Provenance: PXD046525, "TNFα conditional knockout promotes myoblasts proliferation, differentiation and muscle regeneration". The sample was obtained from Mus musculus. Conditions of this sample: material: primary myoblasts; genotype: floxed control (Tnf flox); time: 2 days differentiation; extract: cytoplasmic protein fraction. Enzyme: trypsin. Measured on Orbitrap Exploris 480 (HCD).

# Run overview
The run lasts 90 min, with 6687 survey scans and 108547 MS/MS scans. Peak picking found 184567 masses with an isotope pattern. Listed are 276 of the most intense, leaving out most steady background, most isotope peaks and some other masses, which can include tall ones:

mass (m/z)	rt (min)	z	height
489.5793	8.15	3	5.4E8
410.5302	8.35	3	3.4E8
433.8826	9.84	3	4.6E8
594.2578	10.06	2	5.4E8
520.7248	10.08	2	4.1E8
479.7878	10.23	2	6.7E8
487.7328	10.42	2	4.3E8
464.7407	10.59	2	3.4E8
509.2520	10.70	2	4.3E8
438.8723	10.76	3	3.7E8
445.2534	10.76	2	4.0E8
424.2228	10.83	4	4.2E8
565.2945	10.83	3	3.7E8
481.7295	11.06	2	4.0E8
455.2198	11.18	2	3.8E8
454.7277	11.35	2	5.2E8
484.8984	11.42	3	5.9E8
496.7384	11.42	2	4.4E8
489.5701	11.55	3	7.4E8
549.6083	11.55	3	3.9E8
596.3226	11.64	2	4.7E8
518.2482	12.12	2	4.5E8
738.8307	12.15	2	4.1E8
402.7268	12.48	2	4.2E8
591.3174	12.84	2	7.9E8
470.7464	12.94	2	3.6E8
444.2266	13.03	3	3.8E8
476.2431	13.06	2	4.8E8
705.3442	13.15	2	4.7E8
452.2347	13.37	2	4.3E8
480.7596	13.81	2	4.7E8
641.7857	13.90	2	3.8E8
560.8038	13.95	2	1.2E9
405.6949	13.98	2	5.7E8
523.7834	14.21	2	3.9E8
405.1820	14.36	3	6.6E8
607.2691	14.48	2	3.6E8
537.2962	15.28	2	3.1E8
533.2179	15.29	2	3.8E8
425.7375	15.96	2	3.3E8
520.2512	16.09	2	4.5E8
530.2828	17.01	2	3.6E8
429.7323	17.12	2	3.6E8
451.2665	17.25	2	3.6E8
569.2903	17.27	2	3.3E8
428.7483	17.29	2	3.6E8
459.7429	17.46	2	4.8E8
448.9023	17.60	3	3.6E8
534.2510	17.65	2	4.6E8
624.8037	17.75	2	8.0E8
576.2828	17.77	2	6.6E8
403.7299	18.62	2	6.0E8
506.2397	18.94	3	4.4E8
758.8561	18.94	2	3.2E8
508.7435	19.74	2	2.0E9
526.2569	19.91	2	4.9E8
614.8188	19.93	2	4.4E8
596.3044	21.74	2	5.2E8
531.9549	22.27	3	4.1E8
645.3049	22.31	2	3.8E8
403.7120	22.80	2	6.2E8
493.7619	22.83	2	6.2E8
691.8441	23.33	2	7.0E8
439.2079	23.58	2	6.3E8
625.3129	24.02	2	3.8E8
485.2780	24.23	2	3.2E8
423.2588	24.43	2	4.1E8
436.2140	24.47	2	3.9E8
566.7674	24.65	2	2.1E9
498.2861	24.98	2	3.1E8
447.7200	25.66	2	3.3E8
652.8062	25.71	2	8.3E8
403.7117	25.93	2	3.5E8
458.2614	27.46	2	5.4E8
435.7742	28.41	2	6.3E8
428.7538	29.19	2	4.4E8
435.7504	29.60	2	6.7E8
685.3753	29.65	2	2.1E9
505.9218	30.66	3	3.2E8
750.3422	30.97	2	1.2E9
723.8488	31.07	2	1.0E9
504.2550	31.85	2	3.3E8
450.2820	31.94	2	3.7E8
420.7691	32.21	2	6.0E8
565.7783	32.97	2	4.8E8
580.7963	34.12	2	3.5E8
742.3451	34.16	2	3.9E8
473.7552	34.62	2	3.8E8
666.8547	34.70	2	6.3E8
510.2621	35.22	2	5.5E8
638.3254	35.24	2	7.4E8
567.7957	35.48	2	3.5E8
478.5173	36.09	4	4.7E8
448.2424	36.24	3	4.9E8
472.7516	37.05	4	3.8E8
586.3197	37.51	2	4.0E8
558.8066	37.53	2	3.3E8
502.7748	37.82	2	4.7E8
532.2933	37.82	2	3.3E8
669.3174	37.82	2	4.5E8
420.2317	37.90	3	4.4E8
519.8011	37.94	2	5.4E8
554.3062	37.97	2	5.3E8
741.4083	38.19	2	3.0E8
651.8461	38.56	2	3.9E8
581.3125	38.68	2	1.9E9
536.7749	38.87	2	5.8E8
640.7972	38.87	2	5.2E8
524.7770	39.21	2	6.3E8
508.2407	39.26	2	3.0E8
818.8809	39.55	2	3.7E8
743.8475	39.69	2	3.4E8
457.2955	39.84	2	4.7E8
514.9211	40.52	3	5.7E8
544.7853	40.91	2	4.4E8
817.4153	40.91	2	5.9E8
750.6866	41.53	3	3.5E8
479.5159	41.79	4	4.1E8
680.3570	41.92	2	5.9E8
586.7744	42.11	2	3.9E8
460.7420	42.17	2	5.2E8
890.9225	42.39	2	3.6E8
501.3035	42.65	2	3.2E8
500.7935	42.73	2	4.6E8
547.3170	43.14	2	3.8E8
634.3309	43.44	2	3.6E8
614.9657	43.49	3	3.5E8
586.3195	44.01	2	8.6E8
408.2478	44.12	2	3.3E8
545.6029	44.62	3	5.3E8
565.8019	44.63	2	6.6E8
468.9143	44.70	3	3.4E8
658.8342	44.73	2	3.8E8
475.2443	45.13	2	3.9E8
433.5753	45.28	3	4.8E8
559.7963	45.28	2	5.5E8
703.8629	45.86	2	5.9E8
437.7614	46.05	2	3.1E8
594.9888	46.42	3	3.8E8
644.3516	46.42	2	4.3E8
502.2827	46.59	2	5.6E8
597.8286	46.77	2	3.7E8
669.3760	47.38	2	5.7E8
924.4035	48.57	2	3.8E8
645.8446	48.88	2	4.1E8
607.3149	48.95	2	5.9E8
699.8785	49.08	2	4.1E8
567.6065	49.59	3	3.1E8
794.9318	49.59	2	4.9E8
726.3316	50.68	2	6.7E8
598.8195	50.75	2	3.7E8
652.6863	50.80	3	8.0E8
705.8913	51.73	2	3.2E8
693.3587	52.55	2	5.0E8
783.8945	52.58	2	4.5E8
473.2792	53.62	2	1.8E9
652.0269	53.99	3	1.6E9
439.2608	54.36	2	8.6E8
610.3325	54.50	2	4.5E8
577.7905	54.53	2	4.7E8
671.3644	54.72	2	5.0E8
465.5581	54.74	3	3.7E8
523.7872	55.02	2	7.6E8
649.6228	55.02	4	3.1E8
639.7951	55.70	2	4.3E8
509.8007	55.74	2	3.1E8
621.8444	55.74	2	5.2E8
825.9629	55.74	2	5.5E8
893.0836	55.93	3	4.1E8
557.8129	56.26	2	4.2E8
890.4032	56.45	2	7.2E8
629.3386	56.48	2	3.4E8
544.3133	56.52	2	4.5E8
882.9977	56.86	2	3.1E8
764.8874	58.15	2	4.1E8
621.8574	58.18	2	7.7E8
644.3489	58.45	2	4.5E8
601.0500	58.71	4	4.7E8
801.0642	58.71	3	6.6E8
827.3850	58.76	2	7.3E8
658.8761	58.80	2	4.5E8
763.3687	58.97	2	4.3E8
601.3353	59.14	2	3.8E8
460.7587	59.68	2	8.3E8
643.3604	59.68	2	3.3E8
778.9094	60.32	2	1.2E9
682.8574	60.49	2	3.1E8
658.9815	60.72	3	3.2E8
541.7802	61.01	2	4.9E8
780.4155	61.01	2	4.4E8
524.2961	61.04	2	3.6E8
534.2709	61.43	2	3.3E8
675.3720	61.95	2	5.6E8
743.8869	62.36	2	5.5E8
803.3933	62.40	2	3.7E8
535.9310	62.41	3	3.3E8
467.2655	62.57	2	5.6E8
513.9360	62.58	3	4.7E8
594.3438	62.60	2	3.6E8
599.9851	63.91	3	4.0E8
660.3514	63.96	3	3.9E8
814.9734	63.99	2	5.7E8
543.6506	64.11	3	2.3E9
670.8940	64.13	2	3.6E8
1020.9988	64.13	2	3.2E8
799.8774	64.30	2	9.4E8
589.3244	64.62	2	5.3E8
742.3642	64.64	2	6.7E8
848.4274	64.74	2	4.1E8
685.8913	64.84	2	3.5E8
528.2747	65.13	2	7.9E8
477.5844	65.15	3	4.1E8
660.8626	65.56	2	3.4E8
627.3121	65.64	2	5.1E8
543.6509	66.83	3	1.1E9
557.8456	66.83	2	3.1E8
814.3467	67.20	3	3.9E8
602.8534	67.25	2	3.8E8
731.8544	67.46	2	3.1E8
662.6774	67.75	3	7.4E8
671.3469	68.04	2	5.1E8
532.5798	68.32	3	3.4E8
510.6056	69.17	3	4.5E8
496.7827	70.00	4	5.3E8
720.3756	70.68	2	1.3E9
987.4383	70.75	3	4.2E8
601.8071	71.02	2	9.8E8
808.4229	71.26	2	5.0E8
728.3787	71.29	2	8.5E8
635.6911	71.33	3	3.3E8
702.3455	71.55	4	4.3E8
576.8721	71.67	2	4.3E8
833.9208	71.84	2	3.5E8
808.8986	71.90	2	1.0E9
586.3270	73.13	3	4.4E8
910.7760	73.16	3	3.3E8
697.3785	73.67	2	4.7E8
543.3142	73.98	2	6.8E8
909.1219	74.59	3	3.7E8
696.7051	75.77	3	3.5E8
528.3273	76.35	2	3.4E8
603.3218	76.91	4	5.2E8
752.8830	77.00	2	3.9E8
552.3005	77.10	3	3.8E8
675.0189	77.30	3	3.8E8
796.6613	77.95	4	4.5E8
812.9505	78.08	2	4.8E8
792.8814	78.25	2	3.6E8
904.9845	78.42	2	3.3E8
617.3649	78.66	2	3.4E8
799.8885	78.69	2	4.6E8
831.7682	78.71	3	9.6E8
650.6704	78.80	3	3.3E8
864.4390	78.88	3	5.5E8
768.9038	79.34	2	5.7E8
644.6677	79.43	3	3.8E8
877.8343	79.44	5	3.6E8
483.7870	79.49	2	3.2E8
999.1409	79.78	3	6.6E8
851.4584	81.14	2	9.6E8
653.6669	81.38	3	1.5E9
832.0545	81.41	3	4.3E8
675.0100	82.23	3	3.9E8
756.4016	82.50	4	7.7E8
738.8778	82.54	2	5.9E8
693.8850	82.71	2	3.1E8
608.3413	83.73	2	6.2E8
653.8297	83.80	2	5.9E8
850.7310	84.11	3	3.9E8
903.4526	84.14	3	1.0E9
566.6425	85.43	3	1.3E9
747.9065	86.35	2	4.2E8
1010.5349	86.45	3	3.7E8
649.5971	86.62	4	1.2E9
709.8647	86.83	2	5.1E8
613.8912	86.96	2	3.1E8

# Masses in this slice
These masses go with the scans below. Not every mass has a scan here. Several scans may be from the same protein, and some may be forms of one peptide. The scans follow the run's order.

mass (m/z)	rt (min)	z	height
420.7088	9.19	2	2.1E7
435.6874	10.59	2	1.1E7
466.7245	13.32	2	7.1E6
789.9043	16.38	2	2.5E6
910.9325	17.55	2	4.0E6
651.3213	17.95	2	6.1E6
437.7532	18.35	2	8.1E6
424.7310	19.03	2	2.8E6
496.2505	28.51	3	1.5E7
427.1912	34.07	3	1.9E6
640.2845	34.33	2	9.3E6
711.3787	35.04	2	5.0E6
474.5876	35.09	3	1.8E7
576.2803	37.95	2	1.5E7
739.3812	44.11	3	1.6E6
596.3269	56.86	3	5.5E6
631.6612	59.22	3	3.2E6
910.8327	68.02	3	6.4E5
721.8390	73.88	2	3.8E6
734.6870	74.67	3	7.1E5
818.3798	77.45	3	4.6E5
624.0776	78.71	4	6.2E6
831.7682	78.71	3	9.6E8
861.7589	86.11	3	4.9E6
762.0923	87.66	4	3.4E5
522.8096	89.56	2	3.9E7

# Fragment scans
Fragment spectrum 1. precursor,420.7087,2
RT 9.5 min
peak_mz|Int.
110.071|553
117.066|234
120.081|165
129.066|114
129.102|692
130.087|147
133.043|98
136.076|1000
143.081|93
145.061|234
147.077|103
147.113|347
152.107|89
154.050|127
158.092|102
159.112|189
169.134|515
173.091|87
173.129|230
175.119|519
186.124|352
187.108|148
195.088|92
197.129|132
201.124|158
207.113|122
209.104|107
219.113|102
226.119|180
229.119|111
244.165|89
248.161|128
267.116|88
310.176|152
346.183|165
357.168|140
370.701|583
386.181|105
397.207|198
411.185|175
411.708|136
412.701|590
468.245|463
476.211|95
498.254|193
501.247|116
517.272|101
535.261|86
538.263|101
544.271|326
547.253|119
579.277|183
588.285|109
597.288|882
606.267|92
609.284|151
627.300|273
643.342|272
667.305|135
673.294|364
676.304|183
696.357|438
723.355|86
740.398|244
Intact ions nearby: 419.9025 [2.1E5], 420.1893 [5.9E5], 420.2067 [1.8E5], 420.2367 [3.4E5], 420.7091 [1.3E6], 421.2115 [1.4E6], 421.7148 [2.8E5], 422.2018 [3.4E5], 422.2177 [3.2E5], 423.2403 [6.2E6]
Likeliest peptide: GSVEASYK, secure
Fragment ions:
117.07 a2+
129.10 y1-H2O+
130.09 y1-NH3+
136.08 Y immonium
145.06 b2+
147.11 y1+
226.12 b3-H2O+
310.18 y2+
397.21 y3+
468.25 y4+
579.28 y5-H2O+
597.29 y5+
696.36 y6+

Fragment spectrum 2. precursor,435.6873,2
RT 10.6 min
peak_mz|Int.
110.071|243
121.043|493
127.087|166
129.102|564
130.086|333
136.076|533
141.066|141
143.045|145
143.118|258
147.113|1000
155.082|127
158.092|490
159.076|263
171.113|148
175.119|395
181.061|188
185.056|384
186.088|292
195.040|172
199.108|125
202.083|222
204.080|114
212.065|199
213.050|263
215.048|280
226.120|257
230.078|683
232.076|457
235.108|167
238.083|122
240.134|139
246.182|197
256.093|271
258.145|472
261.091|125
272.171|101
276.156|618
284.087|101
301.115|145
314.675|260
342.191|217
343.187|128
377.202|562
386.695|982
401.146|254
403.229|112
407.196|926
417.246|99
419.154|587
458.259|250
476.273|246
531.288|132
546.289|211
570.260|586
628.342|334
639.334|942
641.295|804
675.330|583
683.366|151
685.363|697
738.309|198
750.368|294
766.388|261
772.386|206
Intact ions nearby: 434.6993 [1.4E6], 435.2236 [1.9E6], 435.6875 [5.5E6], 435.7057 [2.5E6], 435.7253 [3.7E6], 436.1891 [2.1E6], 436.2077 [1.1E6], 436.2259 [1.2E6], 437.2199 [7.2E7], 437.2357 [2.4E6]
Likeliest peptide: DNAYMEK, secure
Fragment ions:
129.10 y1-H2O+
130.09 y1-NH3+
136.08 Y immonium
147.11 y1+
202.08 a2+
212.07 b2-H2O+
213.05 b2-NH3+
230.08 b2+
258.15 y2-H2O+
276.16 y2+
284.09 b3-NH3+
301.12 b3+
407.20 y3+
570.26 y4+
641.30 y5+
738.31 y6-NH3+

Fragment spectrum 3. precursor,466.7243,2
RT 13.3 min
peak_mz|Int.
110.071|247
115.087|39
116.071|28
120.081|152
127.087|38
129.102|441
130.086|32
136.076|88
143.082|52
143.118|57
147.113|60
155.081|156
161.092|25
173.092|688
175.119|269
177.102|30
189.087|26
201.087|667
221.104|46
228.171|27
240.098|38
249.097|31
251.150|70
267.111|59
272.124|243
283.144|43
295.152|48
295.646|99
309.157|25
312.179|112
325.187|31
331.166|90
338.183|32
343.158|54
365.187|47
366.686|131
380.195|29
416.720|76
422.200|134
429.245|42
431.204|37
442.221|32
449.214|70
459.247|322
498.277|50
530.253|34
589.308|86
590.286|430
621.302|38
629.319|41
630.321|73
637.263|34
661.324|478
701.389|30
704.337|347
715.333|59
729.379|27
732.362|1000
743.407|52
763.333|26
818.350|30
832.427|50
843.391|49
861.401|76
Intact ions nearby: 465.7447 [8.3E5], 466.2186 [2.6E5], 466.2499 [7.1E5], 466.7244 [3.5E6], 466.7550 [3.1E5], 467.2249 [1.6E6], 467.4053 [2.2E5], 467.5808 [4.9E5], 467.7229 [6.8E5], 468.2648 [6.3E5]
Likeliest peptide: AEAAMFHR, secure
Fragment ions:
110.07 H immonium
115.09 int. AA-CO
120.08 F immonium
143.08 int. AA
173.09 a2+
175.12 y1+
201.09 b2+
272.12 b3+
295.15 y2-NH3+
295.65 y4++
312.18 y2+
331.17 y5++
343.16 b4+
366.69 y6++
422.20 y7-H2O++
431.20 y7++
442.22 y3-NH3+
459.25 y3+
590.29 y4+
661.32 y5+
715.33 y6-NH3+
732.36 y6+
843.39 y7-H2O+
861.40 y7+

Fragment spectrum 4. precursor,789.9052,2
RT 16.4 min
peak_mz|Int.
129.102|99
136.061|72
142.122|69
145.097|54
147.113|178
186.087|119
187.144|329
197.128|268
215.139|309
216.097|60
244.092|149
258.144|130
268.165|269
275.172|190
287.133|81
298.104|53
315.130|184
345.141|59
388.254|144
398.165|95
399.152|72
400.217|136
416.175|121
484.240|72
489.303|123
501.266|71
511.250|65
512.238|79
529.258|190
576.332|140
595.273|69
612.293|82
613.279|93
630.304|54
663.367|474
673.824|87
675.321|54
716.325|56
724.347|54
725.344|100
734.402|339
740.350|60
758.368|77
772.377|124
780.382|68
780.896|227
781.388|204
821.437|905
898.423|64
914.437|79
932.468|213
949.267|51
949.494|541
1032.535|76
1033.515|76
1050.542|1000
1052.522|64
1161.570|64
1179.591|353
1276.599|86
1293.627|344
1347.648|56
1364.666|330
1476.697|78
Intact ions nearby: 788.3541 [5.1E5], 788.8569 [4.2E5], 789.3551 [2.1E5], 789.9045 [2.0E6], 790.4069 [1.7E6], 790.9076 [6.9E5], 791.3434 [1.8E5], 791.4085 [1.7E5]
Likeliest peptide: LTANETQSASSTLQK, secure
Fragment ions:
129.10 y1-H2O+
147.11 y1+
186.09 int. AN
187.14 a2+
197.13 b2-H2O+
215.14 b2+
216.10 int. QS
244.09 int. NE
258.14 y2-NH3+
268.17 b3-H2O+
275.17 y2+
287.13 int. TAN
315.13 int. ANE
345.14 int. NET
388.25 y3+
400.22 b4+
416.18 int. TANE
489.30 y4+
501.27 a5+
511.25 b5-H2O+
512.24 b5-NH3+
529.26 b5+
576.33 y5+
612.29 b6-H2O+
613.28 b6-NH3+
630.30 b6+
663.37 y6+
734.40 y7+
740.35 b7-H2O+
758.37 b7+
780.90 precursor-H2O++
781.39 precursor-NH3++
821.44 y8+
898.42 b9-H2O+
932.47 y9-NH3+
949.49 y9+
1032.54 y10-H2O+
1033.52 y10-NH3+
1050.54 y10+
1161.57 y11-H2O+
1179.59 y11+
1276.60 y12-NH3+
1293.63 y12+
1347.65 y13-NH3+
1364.67 y13+

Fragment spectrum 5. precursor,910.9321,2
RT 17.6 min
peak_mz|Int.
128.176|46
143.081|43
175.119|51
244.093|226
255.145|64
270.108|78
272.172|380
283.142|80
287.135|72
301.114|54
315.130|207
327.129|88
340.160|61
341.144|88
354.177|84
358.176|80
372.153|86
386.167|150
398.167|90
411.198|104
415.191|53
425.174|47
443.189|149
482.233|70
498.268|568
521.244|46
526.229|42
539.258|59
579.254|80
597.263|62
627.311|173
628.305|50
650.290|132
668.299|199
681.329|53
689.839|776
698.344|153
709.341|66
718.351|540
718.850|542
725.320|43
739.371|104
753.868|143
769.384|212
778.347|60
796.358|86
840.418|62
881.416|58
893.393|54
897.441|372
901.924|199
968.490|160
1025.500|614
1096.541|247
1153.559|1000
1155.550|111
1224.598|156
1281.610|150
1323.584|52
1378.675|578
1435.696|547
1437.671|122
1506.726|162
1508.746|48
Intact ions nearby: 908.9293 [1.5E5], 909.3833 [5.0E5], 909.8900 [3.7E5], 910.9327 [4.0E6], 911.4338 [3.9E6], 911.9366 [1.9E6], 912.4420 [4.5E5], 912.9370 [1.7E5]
Likeliest peptide: GDAAAGPGAGAGAGAAAEPEPR, secure
Fragment ions:
143.08 int. AA
175.12 y1+
244.09 b3+
255.15 y2-NH3+
272.17 y2+
283.14 int. AGPG
287.14 a4+
315.13 b4+
354.18 int. PGAGA
386.17 b5+
411.20 int. PGAGAG
415.19 a6+
425.17 b6-H2O+
443.19 b6+
498.27 y4+
579.25 b8-H2O+
597.26 b8+
627.31 y5+
650.29 b9-H2O+
668.30 b9+
689.84 y16++
698.34 y6+
709.34 y17-H2O++
718.35 y17++
718.85 y17++ iso1
725.32 b10+
753.87 y18++
769.38 y7+
778.35 b11-H2O+
796.36 b11+
840.42 y8+
897.44 y9+
901.92 precursor-H2O++
1025.50 y11+
1096.54 y12+
1153.56 y13+
1224.60 y14+
1281.61 y15+
1323.58 b18+
1378.68 y16+
1435.70 y17+
1506.73 y18+

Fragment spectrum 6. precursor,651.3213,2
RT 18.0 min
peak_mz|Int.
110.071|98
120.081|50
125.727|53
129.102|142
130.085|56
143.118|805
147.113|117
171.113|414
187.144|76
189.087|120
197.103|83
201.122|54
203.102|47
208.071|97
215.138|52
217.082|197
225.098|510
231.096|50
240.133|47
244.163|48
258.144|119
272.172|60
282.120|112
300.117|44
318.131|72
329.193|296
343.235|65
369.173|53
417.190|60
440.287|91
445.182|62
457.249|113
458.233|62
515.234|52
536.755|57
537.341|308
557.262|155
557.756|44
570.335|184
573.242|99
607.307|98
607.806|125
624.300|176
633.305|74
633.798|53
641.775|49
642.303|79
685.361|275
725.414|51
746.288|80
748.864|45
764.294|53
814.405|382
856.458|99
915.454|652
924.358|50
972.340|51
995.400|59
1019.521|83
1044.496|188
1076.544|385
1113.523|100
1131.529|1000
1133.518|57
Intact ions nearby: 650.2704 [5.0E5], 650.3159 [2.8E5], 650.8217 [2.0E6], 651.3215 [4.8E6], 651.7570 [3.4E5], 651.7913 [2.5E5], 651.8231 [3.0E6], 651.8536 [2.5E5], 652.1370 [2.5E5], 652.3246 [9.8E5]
Likeliest peptide: AVSETEDLQGPR, secure
Fragment ions:
143.12 a2+
171.11 b2+
189.09 int. SE-CO
203.10 int. ET-CO
217.08 int. SE
231.10 int. ET
240.13 b3-H2O+
258.14 b3+
272.17 y2+
300.12 int. SET-H2O
318.13 int. SET
329.19 y3+
369.17 b4-H2O+
457.25 y4+
458.23 y8++
557.26 y10-H2O++
557.76 y10-NH3++
570.34 y5+
685.36 y6+
814.41 y7+
915.45 y8+
1044.50 y9+
1113.52 y10-H2O+
1131.53 y10+

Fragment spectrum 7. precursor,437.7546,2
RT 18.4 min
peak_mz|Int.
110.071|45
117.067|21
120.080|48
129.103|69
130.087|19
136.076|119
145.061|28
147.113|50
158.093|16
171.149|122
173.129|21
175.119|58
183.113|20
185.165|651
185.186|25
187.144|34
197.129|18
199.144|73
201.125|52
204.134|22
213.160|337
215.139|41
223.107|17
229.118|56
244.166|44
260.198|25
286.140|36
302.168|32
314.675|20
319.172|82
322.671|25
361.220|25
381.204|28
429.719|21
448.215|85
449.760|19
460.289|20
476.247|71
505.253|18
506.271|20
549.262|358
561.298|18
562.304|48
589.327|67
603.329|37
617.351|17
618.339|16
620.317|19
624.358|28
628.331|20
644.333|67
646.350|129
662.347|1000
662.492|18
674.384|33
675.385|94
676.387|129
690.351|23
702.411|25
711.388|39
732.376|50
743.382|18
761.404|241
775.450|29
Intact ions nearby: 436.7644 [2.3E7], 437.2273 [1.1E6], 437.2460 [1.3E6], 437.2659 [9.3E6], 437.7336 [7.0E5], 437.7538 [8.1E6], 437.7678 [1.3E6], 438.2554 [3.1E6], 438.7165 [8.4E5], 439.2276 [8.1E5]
Likeliest peptide: IVLTESGR, secure
Fragment ions:
117.07 int. SG-CO
145.06 int. SG
158.09 y1-NH3+
175.12 y1+
185.17 a2+
187.14 int. LT-CO
197.13 int. LT-H2O
213.16 b2+
215.14 int. LT
319.17 y3+
322.67 y6-H2O++
448.22 y4+
549.26 y5+
644.33 y6-H2O+
662.35 y6+

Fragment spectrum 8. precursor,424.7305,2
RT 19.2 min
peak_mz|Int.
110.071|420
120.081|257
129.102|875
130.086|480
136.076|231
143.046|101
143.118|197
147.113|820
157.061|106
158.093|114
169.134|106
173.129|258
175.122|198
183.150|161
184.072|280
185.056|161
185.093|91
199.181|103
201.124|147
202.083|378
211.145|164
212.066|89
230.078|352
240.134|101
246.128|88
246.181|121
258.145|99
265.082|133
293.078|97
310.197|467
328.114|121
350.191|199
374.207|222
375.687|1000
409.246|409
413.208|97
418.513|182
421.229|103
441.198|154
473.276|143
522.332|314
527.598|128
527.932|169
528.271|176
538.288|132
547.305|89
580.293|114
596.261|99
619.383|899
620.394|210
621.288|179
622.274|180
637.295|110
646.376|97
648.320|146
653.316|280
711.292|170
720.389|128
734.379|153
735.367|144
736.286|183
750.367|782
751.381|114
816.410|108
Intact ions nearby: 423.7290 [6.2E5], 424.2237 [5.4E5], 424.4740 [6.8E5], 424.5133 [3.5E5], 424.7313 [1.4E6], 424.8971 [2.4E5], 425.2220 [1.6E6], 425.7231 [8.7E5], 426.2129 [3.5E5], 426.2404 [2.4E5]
Likeliest peptide: NDPIYVK, secure
Fragment ions:
129.10 y1-H2O+
130.09 y1-NH3+
136.08 Y immonium
147.11 y1+
202.08 a2+
212.07 b2-H2O+
230.08 b2+
246.18 y2+
310.20 y5++
374.21 int. PIY
409.25 y3+
473.28 int. PIYV
522.33 y4+
619.38 y5+

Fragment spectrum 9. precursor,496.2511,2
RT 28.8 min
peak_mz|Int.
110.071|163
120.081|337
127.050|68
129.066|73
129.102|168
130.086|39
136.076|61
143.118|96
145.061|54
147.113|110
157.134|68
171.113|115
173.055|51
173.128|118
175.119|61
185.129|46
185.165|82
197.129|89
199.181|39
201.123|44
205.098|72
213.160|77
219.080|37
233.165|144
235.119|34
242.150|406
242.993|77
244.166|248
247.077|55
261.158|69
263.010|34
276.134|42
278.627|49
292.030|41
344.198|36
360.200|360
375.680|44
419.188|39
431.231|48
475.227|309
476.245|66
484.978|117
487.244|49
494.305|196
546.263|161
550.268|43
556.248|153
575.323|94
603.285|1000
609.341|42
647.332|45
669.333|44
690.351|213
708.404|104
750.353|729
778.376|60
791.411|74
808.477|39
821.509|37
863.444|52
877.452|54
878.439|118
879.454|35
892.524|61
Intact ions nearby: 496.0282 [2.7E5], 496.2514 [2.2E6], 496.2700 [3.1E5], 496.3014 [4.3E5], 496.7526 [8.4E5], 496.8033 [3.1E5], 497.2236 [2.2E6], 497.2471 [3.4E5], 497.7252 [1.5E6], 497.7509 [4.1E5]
Likeliest peptide: GALFGAN(+0.98)ANR, probable
Fragment ions:
120.08 F immonium
129.07 b2+
157.13 int. AL-CO
175.12 y1+
185.13 int. AL
205.10 int. FG
233.17 int. LF-CO
242.15 b3+
261.16 int. LF
276.13 int. FGA
360.20 y3+
375.68 y7++
475.23 y4+
487.24 precursor-H2O++
546.26 y5+
603.29 y6+
750.35 y7+
863.44 y8+

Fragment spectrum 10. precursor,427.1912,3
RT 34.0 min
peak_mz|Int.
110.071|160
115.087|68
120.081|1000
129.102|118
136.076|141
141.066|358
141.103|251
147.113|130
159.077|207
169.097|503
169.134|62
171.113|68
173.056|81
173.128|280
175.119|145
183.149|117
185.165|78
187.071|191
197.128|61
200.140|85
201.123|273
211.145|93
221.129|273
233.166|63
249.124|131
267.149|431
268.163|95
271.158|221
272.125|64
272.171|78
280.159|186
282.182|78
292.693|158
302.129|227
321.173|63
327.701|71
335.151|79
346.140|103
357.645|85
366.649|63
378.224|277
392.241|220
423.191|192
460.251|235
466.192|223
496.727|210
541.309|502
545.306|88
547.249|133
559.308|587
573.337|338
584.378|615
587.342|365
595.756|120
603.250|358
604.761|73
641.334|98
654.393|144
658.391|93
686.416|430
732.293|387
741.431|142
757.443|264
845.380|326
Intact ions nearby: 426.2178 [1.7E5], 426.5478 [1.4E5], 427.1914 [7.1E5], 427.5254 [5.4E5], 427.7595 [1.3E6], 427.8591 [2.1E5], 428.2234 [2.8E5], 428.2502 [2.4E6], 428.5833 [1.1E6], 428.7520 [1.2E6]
Likeliest peptide: ADTFLEHMC(+57.02)R, secure
Fragment ions:
110.07 H immonium
120.08 F immonium
159.08 a2+
175.12 y1+
187.07 b2+
302.13 y4++
335.15 y2+
357.65 y5-H2O++
366.65 y5++
423.19 y6++
466.19 y3+
496.73 y7++
547.25 y8++
595.76 y9-H2O++
603.25 y4+
604.76 y9++
732.29 y5+
845.38 y6+

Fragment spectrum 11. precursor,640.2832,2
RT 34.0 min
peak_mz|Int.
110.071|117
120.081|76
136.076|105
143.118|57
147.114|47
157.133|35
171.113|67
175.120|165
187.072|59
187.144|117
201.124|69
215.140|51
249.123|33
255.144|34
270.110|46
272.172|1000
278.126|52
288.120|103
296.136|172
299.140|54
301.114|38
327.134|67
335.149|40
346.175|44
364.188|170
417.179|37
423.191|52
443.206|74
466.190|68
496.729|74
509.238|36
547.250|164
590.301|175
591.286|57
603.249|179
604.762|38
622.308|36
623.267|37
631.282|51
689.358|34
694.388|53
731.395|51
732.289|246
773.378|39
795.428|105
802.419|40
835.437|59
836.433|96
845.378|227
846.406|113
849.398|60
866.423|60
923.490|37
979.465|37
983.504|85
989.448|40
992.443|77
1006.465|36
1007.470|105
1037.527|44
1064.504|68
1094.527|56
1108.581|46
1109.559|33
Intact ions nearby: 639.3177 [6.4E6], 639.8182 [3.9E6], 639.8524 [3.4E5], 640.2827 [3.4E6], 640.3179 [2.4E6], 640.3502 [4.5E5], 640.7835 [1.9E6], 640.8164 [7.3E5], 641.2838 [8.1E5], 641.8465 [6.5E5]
Same neutral mass as scan 10, at another charge and at about the same time. Shared peaks include scan 10's y3+, y4+, y5+, y6+, y6++, y7++, y8++ and y9++.
Likeliest peptide: ADTFLEHMC(+57.02)R, secure
Fragment ions:
110.07 H immonium
120.08 F immonium
175.12 y1+
187.07 b2+
270.11 b3-H2O+
288.12 b3+
335.15 y2+
417.18 b4-H2O+
423.19 y6++
466.19 y3+
496.73 y7++
547.25 y8++
603.25 y4+
604.76 y9++
631.28 precursor-H2O++
732.29 y5+
845.38 y6+
992.44 y7+

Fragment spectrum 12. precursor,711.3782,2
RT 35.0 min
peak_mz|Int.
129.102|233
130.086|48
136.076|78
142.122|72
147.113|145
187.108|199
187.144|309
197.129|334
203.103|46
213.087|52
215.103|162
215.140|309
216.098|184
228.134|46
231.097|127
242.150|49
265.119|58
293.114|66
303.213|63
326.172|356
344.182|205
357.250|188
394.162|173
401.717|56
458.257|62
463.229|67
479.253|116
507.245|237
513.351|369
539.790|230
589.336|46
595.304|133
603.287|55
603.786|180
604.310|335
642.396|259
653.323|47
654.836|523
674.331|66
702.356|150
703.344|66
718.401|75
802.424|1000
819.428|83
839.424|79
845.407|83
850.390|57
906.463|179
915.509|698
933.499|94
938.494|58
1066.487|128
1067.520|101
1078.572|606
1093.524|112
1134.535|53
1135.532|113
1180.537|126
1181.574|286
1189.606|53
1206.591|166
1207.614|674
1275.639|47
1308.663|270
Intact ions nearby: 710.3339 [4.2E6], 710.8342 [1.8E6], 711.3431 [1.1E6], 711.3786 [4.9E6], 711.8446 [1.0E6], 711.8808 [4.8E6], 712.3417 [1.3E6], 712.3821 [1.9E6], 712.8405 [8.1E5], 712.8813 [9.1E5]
Likeliest peptide: ITEYLC(+57.02)EPLRK, secure
Fragment ions:
129.10 y1-H2O+
130.09 y1-NH3+
136.08 Y immonium
147.11 y1+
187.14 a2+
197.13 b2-H2O+
203.10 int. TE-CO
213.09 int. TE-H2O
215.14 b2+
231.10 int. TE
265.12 int. EY-CO
293.11 int. EY
303.21 y2+
326.17 b3-H2O+
344.18 b3+
394.16 int. TEY
401.72 y6++
458.26 y7++
479.25 a4+
507.25 b4+
513.35 y4+
539.79 y8++
595.30 y9-H2O++
604.31 y9++
642.40 y5+
654.84 y10++
802.42 y6+
915.51 y7+
1078.57 y8+
1189.61 y9-H2O+
1207.61 y9+
1275.64 b10+
1308.66 y10+
Probably co-isolated: AGLNC(+57.02)STETMPIK (2+, m/z 711.34): b3+ 242.15, y3+ 357.25, y5+ 589.34, y7+ 819.43, y8+ 906.46, y9+ 1066.49, y10+ 1180.54

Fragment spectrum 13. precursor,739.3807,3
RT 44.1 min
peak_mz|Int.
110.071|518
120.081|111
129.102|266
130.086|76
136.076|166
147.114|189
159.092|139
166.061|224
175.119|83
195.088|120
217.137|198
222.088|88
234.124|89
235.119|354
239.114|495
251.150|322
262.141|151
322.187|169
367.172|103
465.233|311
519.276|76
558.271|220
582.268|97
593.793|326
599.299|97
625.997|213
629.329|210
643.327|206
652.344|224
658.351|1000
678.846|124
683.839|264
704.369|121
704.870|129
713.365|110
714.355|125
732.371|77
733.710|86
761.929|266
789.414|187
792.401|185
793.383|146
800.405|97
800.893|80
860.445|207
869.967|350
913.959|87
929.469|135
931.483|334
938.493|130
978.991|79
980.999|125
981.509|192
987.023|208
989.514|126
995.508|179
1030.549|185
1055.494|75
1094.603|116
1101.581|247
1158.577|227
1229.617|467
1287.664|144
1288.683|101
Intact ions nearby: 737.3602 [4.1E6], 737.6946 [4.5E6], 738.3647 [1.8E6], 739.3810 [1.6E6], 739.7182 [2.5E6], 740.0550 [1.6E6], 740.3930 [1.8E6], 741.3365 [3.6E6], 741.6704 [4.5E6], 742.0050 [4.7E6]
Likeliest peptide: THQNTPLHWAVAAGNVSAVDK, secure
Fragment ions:
110.07 H immonium
129.10 y1-H2O+
130.09 y1-NH3+
147.11 y1+
159.09 W immonium
239.11 b2+
251.15 int. LH
262.14 y2+
367.17 b3+
465.23 b8++
519.28 y5+
558.27 b9++
582.27 b5+
593.79 b10++
643.33 b11++
678.85 b12++
714.36 b13++
733.71 precursor-NH3+++
789.41 y8+
792.40 b7+
860.45 y9+
929.47 b8+
931.48 y10+
981.00 y19-NH3++
981.51 y19-NH3++ iso1
989.51 y19++
1030.55 y11+
1101.58 y12+
1287.66 y13+

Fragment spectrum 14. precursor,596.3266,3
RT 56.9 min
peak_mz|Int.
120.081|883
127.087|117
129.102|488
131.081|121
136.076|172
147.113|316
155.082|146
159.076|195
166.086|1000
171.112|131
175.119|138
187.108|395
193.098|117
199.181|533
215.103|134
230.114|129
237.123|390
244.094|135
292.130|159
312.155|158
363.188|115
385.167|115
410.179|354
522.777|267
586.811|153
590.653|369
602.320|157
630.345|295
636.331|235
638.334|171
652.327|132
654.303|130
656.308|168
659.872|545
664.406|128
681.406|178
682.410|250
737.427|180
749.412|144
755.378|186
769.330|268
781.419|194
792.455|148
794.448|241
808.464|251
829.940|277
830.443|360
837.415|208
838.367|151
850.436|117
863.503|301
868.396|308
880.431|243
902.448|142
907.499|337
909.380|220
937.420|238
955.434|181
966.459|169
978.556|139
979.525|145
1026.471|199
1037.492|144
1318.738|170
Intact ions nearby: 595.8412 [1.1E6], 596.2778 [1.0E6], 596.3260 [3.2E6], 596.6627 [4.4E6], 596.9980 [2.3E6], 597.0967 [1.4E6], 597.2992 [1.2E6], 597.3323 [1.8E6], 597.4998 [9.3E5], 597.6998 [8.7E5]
Likeliest peptide: KGVNLPGAAVDLPAVSEK + a sodium ion in place of a proton (+21.982 Da) (site open), probable
Fragment ions:
129.10 y1-H2O+
147.11 y1+
363.19 y3+
522.78 b11++
590.65 precursor-NH3+++
630.35 y6+
638.33 y13++
737.43 b8+
808.46 b9+
829.94 y17++
830.44 y17++ iso1
880.43 y8+
979.53 y9+

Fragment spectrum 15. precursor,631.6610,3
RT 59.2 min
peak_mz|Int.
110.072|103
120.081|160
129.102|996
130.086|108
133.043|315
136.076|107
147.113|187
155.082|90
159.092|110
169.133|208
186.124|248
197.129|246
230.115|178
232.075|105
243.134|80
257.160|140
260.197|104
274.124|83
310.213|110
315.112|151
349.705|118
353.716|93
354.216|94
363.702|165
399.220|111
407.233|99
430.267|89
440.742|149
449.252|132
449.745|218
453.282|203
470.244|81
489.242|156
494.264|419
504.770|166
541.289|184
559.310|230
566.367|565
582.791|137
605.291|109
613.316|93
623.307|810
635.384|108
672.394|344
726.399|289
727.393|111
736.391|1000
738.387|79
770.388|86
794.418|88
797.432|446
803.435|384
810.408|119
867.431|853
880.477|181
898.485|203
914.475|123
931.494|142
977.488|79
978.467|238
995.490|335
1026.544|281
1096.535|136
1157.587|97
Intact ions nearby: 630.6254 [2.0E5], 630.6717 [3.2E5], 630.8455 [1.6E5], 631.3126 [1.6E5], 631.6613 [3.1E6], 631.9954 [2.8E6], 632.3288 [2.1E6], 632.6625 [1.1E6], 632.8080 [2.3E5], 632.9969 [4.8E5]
Likeliest peptide: AGKPVIC(+57.02)ATQMLESM(+15.99)IK, secure
Fragment ions:
120.08 b3-H2O++
129.10 y1-H2O+
130.09 y1-NH3+
133.04 C(cam) immonium
147.11 y1+
169.13 int. PV-CO
186.12 int. GK
197.13 int. PV
230.12 int. TQ
232.08 int. C(+57.02)A
243.13 int. LE
257.16 b3+
260.20 y2+
274.12 int. IC(+57.02)
310.21 int. PVI
354.22 b4+
363.70 b7++
399.22 b8++
407.23 y3+
430.27 y4-CH4SO+
440.74 b9-H2O++
449.75 b9++
453.28 b5+
470.24 int. PVIC(+57.02)
489.24 y8-H2O++
494.26 y4+
504.77 b10-H2O++
559.31 y5-CH4SO+
566.37 b6+
605.29 y5-H2O+
623.31 y5+
672.39 y6-CH4SO+
726.40 b7+
736.39 y6+
738.39 y13-CH4SO++
770.39 y13++
797.43 b8+
803.44 y7-CH4SO+
867.43 y7+
880.48 b9-H2O+
898.49 b9+
931.49 y8-CH4SO+
977.49 y8-H2O+
978.47 y8-NH3+
995.49 y8+
1026.54 b10+
1096.54 y9+
1157.59 b11+

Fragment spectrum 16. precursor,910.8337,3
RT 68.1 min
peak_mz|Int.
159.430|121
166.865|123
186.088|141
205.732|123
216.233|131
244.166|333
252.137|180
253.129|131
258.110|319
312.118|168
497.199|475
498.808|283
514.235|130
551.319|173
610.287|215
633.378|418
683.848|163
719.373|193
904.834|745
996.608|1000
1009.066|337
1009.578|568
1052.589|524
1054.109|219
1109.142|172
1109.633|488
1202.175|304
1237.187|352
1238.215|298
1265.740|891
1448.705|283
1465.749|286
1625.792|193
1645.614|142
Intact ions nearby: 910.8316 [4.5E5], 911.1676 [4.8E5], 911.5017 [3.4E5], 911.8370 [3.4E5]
Likeliest peptide: QEAGQISPNRPTSVPTAPALSSIIAPK, probable
Fragment ions:
186.09 int. GQ
244.17 y2+
258.11 b2+
312.12 b3-NH3+
497.20 b5-NH3+
498.81 y10++
514.24 b5+
551.32 int. PTAPAL
610.29 b6-NH3+
633.38 y13++
683.85 b13++
904.83 precursor-H2O+++
996.61 y10+
1009.07 y20++
1052.59 y21++
1109.14 y22++
1237.19 y25++
1265.74 y13+
1448.71 b14-NH3+
1465.75 b14+

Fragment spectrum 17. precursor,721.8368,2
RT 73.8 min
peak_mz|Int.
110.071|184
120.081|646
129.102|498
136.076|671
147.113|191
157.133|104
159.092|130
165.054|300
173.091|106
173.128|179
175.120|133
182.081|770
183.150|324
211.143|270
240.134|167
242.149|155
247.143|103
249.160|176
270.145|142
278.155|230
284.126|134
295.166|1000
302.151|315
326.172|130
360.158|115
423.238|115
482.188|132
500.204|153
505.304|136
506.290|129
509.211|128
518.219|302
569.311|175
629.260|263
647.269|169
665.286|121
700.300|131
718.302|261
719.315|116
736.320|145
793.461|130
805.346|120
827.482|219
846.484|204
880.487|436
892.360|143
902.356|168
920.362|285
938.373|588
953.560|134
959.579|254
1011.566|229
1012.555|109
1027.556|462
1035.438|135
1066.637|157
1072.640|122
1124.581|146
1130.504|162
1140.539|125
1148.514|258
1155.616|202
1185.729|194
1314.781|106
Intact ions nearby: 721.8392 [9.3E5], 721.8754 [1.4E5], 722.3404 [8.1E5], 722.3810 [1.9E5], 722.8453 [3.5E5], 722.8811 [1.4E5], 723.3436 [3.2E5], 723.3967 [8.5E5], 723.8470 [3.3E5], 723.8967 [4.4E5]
Likeliest peptide: EATESFASDPILY, secure
Fragment ions:
120.08 F immonium
136.08 Y immonium
173.09 a2+
182.08 y1+
183.15 int. PI-CO
211.14 int. PI
284.13 b3-H2O+
295.17 y2+
326.17 int. DPI
500.20 b5-H2O+
505.30 y4+
518.22 b5+
647.27 b6-H2O+
665.29 b6+
718.30 b7-H2O+
736.32 b7+
805.35 b8-H2O+
920.36 b9-H2O+
938.37 b9+
1035.44 b10+
1130.50 b11-H2O+
1148.51 b11+

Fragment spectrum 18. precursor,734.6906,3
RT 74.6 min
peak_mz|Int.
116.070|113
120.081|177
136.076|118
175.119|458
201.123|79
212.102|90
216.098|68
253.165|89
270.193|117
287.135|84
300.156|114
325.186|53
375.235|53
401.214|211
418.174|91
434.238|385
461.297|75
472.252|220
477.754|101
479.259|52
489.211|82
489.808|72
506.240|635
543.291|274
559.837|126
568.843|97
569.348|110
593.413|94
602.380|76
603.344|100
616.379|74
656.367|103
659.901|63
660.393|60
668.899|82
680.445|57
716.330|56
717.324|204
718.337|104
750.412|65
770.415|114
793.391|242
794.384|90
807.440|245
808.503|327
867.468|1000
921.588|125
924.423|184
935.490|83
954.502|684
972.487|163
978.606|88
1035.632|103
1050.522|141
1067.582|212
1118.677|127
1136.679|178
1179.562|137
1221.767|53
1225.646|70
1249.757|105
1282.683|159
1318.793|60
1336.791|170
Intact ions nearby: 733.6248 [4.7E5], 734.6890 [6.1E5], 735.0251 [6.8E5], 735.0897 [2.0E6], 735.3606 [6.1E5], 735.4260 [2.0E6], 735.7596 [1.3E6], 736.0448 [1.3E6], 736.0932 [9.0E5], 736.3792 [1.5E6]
Likeliest peptide: LHDIN(+0.98)AQMVEDQGFLDSLR, probable; alternatively LHDINAQ(+0.98)MVEDQGFLDSLR, outside chance
Positional isomers that this scan does not fully resolve.
Fragment ions for the leading candidate:
120.08 F immonium
175.12 y1+
270.19 y2-H2O+
300.16 int. IN(+0.98)A
375.24 y3+
472.25 y4-H2O+
479.26 b4+
603.34 y5+
750.41 y6+
793.39 b7+
807.44 y7+
924.42 b8+
935.49 y8+
1050.52 y9+
1179.56 y10+

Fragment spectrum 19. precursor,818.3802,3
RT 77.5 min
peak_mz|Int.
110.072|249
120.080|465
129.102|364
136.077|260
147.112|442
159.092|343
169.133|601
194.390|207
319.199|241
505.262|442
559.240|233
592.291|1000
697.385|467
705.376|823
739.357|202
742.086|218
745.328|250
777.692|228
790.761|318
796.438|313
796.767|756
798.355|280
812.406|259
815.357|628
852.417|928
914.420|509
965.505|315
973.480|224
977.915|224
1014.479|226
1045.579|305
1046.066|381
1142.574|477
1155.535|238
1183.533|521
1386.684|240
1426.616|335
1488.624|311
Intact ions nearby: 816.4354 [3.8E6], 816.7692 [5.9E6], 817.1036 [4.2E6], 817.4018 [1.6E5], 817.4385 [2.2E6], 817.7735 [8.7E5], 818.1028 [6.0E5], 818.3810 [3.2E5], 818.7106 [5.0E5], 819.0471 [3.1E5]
Likeliest peptide: AEGSDVANAVLDGADCIM(+15.99)LSGETAK, secure
Fragment ions:
129.10 y1-H2O+
147.11 y1+
319.20 y3+
505.26 y5+
559.24 b6+
592.29 y6+
705.38 y7+
815.36 b9+
852.42 y8+
914.42 b10+
965.51 y9+
1183.53 y11+
1426.62 y14+
1488.62 b16+

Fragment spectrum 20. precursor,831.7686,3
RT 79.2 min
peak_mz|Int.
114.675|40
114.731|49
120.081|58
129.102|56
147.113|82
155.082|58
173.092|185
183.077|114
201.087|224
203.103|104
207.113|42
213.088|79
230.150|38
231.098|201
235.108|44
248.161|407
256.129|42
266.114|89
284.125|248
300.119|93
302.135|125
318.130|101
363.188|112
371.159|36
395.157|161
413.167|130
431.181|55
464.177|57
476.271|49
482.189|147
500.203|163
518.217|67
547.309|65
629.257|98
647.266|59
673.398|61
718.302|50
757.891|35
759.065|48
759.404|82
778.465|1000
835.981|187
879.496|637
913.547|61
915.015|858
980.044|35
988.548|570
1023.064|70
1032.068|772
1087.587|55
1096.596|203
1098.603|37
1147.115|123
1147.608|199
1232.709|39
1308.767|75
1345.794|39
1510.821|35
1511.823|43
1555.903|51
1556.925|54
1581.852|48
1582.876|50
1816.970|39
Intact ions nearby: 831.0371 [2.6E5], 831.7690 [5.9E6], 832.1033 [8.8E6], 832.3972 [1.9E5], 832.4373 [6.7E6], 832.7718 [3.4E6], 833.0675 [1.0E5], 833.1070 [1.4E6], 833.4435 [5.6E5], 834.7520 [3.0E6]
Against scan 17, this peptide measures about 1050.62 Da heavier. Shared peaks include scan 17's b5+. Shifted by that mass: that scan's y1+ to 1232.71 (y11+ here), y2+ to 1345.79 (y12+ here), y4+ to 1555.90 (y14+ here).
Likeliest peptide: EATESFASDPILYRPVAVALDTK, secure
Fragment ions:
120.08 F immonium
129.10 y1-H2O+
147.11 y1+
173.09 a2+
183.08 b2-H2O+
201.09 b2+
203.10 int. TE-CO
207.11 int. SF-CO
213.09 int. DP
230.15 y2-H2O+
231.10 int. TE
235.11 int. SF
248.16 y2+
284.13 b3-H2O+
300.12 int. SDP
302.14 b3+
318.13 int. TES
363.19 y3+
371.16 int. ASDP
413.17 b4-H2O+
431.18 b4+
476.27 y4+
500.20 b5-H2O+
518.22 b5+
547.31 y5+
647.27 b6-H2O+
673.40 y12++
718.30 b7-H2O+
778.47 y14++
835.98 y15++
879.50 y16++
913.55 y9+
915.02 y17++
980.04 y18-NH3++
988.55 y18++
1023.06 y19-H2O++
1032.07 y19++
1087.59 y20-H2O++
1096.60 y20++
1147.12 y21++
1147.61 y21++ iso1
1232.71 y11+
1345.79 y12+
1555.90 y14+

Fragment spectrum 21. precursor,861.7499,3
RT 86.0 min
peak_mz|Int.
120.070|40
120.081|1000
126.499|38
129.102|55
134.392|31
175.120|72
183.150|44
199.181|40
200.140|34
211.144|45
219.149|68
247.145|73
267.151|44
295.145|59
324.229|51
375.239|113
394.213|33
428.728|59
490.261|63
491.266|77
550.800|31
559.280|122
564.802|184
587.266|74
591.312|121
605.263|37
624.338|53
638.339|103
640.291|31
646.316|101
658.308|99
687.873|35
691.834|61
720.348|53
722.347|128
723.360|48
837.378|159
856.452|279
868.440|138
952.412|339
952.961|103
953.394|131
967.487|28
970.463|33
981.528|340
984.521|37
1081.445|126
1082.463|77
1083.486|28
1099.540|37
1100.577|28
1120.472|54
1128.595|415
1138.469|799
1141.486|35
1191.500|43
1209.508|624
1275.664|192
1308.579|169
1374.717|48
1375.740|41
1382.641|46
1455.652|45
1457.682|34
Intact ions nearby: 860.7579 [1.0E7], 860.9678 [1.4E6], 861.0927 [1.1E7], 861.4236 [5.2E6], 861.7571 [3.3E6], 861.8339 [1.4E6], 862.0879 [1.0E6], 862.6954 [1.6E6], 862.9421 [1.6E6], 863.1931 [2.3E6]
Likeliest peptide: AKEEEAPLLFFVAGEDDMTDSLR, secure
Fragment ions:
120.08 F immonium
175.12 y1+
183.15 int. PL-CO
200.14 b2+
211.14 int. PL
219.15 int. FV-CO
247.15 int. FV
267.15 int. FF-CO
295.15 int. FF
375.24 y3+
394.21 int. FFV
490.26 y4+
491.27 b9++
564.80 b10++
587.27 b5+
591.31 y5+
605.26 y11++
638.34 b11++
640.29 b6-H2O+
658.31 b6+
687.87 b12++
722.35 y6+
837.38 y7+
868.44 b8+
952.41 y8+
981.53 b9+
1081.45 y9+
1120.47 y10-H2O+
1128.60 b10+
1138.47 y10+
1191.50 y11-H2O+
1209.51 y11+
1275.66 b11+
1308.58 y12+
1374.72 b12+
1455.65 y13+
Probably co-isolated: LLPASFPC(+57.02)IFGPGEDQPLSPEASR (3+, m/z 862.43): b3+ 324.23, y6+ 646.32, y8+ 856.45, y10+ 1099.54

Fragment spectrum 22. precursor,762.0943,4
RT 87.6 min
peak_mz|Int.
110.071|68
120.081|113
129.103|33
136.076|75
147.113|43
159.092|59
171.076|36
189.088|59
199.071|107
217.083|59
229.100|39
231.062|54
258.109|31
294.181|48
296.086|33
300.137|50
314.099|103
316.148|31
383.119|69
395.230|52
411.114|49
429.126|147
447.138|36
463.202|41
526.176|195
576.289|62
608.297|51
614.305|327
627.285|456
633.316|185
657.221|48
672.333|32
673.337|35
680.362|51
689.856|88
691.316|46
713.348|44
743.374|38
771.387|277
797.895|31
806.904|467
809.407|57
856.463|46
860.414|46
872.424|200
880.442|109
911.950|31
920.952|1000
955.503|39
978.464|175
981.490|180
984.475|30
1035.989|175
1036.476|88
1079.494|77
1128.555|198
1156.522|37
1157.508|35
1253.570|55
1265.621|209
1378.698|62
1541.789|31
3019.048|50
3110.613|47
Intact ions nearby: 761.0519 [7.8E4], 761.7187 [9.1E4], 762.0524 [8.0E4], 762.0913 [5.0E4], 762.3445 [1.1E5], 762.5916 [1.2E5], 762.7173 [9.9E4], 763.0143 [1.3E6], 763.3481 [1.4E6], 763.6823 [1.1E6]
Likeliest peptide: SDLWSC(+57.02)GITAIEMAEGAPPLC(+57.02)DMHPMR, uncertain
Fragment ions:
110.07 H immonium
159.09 W immonium
316.15 b3+
627.29 y10++
691.32 y12++
1156.52 y9+
1253.57 y10+
Probably co-isolated: ESDDPMAYIHFTAEGEVTFK (3+, m/z 763.01): y1+ 147.11, b2+ 217.08, y2+ 294.18, y3+ 395.23, b4+ 447.14, y6+ 680.36, y7+ 809.41, y8+ 880.44, y9+ 981.49, y10+ 1128.56, y11+ 1265.62, y12+ 1378.70

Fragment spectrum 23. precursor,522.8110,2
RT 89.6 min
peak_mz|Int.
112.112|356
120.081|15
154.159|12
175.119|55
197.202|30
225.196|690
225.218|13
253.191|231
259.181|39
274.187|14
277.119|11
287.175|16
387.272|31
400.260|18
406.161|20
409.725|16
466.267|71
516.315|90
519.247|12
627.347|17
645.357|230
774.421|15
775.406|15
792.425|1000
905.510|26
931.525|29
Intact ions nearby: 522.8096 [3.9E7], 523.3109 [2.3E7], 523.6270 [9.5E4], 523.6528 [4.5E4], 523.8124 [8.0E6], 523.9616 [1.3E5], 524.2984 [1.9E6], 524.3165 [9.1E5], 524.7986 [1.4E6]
Likeliest peptide: (+26.02)-LLFEELVR, uncertain
Fragment ions:
112.11 a1+
120.08 F immonium
175.12 y1+
225.20 a2+
253.19 b2+
274.19 y2+
277.12 int. FE
387.27 y3+
400.26 b3+
406.16 int. FEE
516.32 y4+
519.25 int. LFEE
627.35 y5-H2O+
645.36 y5+
774.42 y6-H2O+
775.41 y6-NH3+
792.43 y6+
905.51 y7+

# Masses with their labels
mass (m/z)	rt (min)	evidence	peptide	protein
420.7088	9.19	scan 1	GSVEASYK	a variant or close relative of Pkm
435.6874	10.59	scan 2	DNAYMEK	Pkm
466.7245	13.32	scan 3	AEAAMFHR	a variant or close relative of Pkm
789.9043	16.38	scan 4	LTANETQSASSTLQK	a variant or close relative of Map4k4
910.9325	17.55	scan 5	GDAAAGPGAGAGAGAAAEPEPR	Nxn
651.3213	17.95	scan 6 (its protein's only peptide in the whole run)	AVSETEDLQGPR	Zfand6 (rests on one peptide)
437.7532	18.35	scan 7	IVLTESGR	a variant or close relative of Pkm
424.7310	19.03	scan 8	NDPIYVK	Ap2b1 (or a close relative)
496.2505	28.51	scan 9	GALFGAN(+0.98)ANR	Atp6v1e1
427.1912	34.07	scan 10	ADTFLEHMC(+57.02)R	Pkm
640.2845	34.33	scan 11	ADTFLEHMC(+57.02)R	Pkm
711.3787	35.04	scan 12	ITEYLC(+57.02)EPLRK	Ap2b1 (or a close relative)
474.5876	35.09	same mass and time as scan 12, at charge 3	ITEYLC(+57.02)EPLRK	Ap2b1 (or a close relative)
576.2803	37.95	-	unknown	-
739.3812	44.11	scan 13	THQNTPLHWAVAAGNVSAVDK	Zdhhc13
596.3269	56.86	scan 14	KGVNLPGAAVDLPAVSEK and a sodium ion in place of a proton (+21.982 Da), position not fixed by the fragments	Pkm
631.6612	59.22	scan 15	AGKPVIC(+57.02)ATQMLESM(+15.99)IK	Pkm
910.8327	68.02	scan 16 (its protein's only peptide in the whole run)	QEAGQISPNRPTSVPTAPALSSIIAPK	Tom1l1 (rests on one peptide)
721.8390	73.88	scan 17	EATESFASDPILY	Pkm
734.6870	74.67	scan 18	LHDIN(+0.98)AQMVEDQGFLDSLR (site uncertain)	Ap2b1
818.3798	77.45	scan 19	AEGSDVANAVLDGADCIM(+15.99)LSGETAK	Pkm
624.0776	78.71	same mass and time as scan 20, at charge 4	EATESFASDPILYRPVAVALDTK	Pkm
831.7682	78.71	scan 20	EATESFASDPILYRPVAVALDTK	Pkm
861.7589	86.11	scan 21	AKEEEAPLLFFVAGEDDMTDSLR	Nxn
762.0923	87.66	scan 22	SDLWSC(+57.02)GITAIEMAEGAPPLC(+57.02)DMHPMR (uncertain)	a variant or close relative of Map4k4, if the peptide is right
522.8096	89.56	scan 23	(+26.02)-LLFEELVR (uncertain)	a variant or close relative of Pkm, if the peptide is right

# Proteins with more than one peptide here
- Scans 1, 2, 3, 7, 10, 11, 14, 15, 17, 19 and 20: 10 peptides of Pyruvate kinase PKM (Pkm, P52480) or of its close relatives. Scan 23 may belong here too.
- Scans 5 and 21: 2 peptides of Nucleoredoxin (Nxn, P97346). These scans cover residues 62-83 and 361-383 of its 435 residues.
- Scans 8, 12 and 18: 3 peptides of AP-2 complex subunit beta (Ap2b1, Q9DBG3). These scans cover residues 118-128, 148-166 and 329-335 of its 937 residues. 2 of the peptides could also come from a close relative.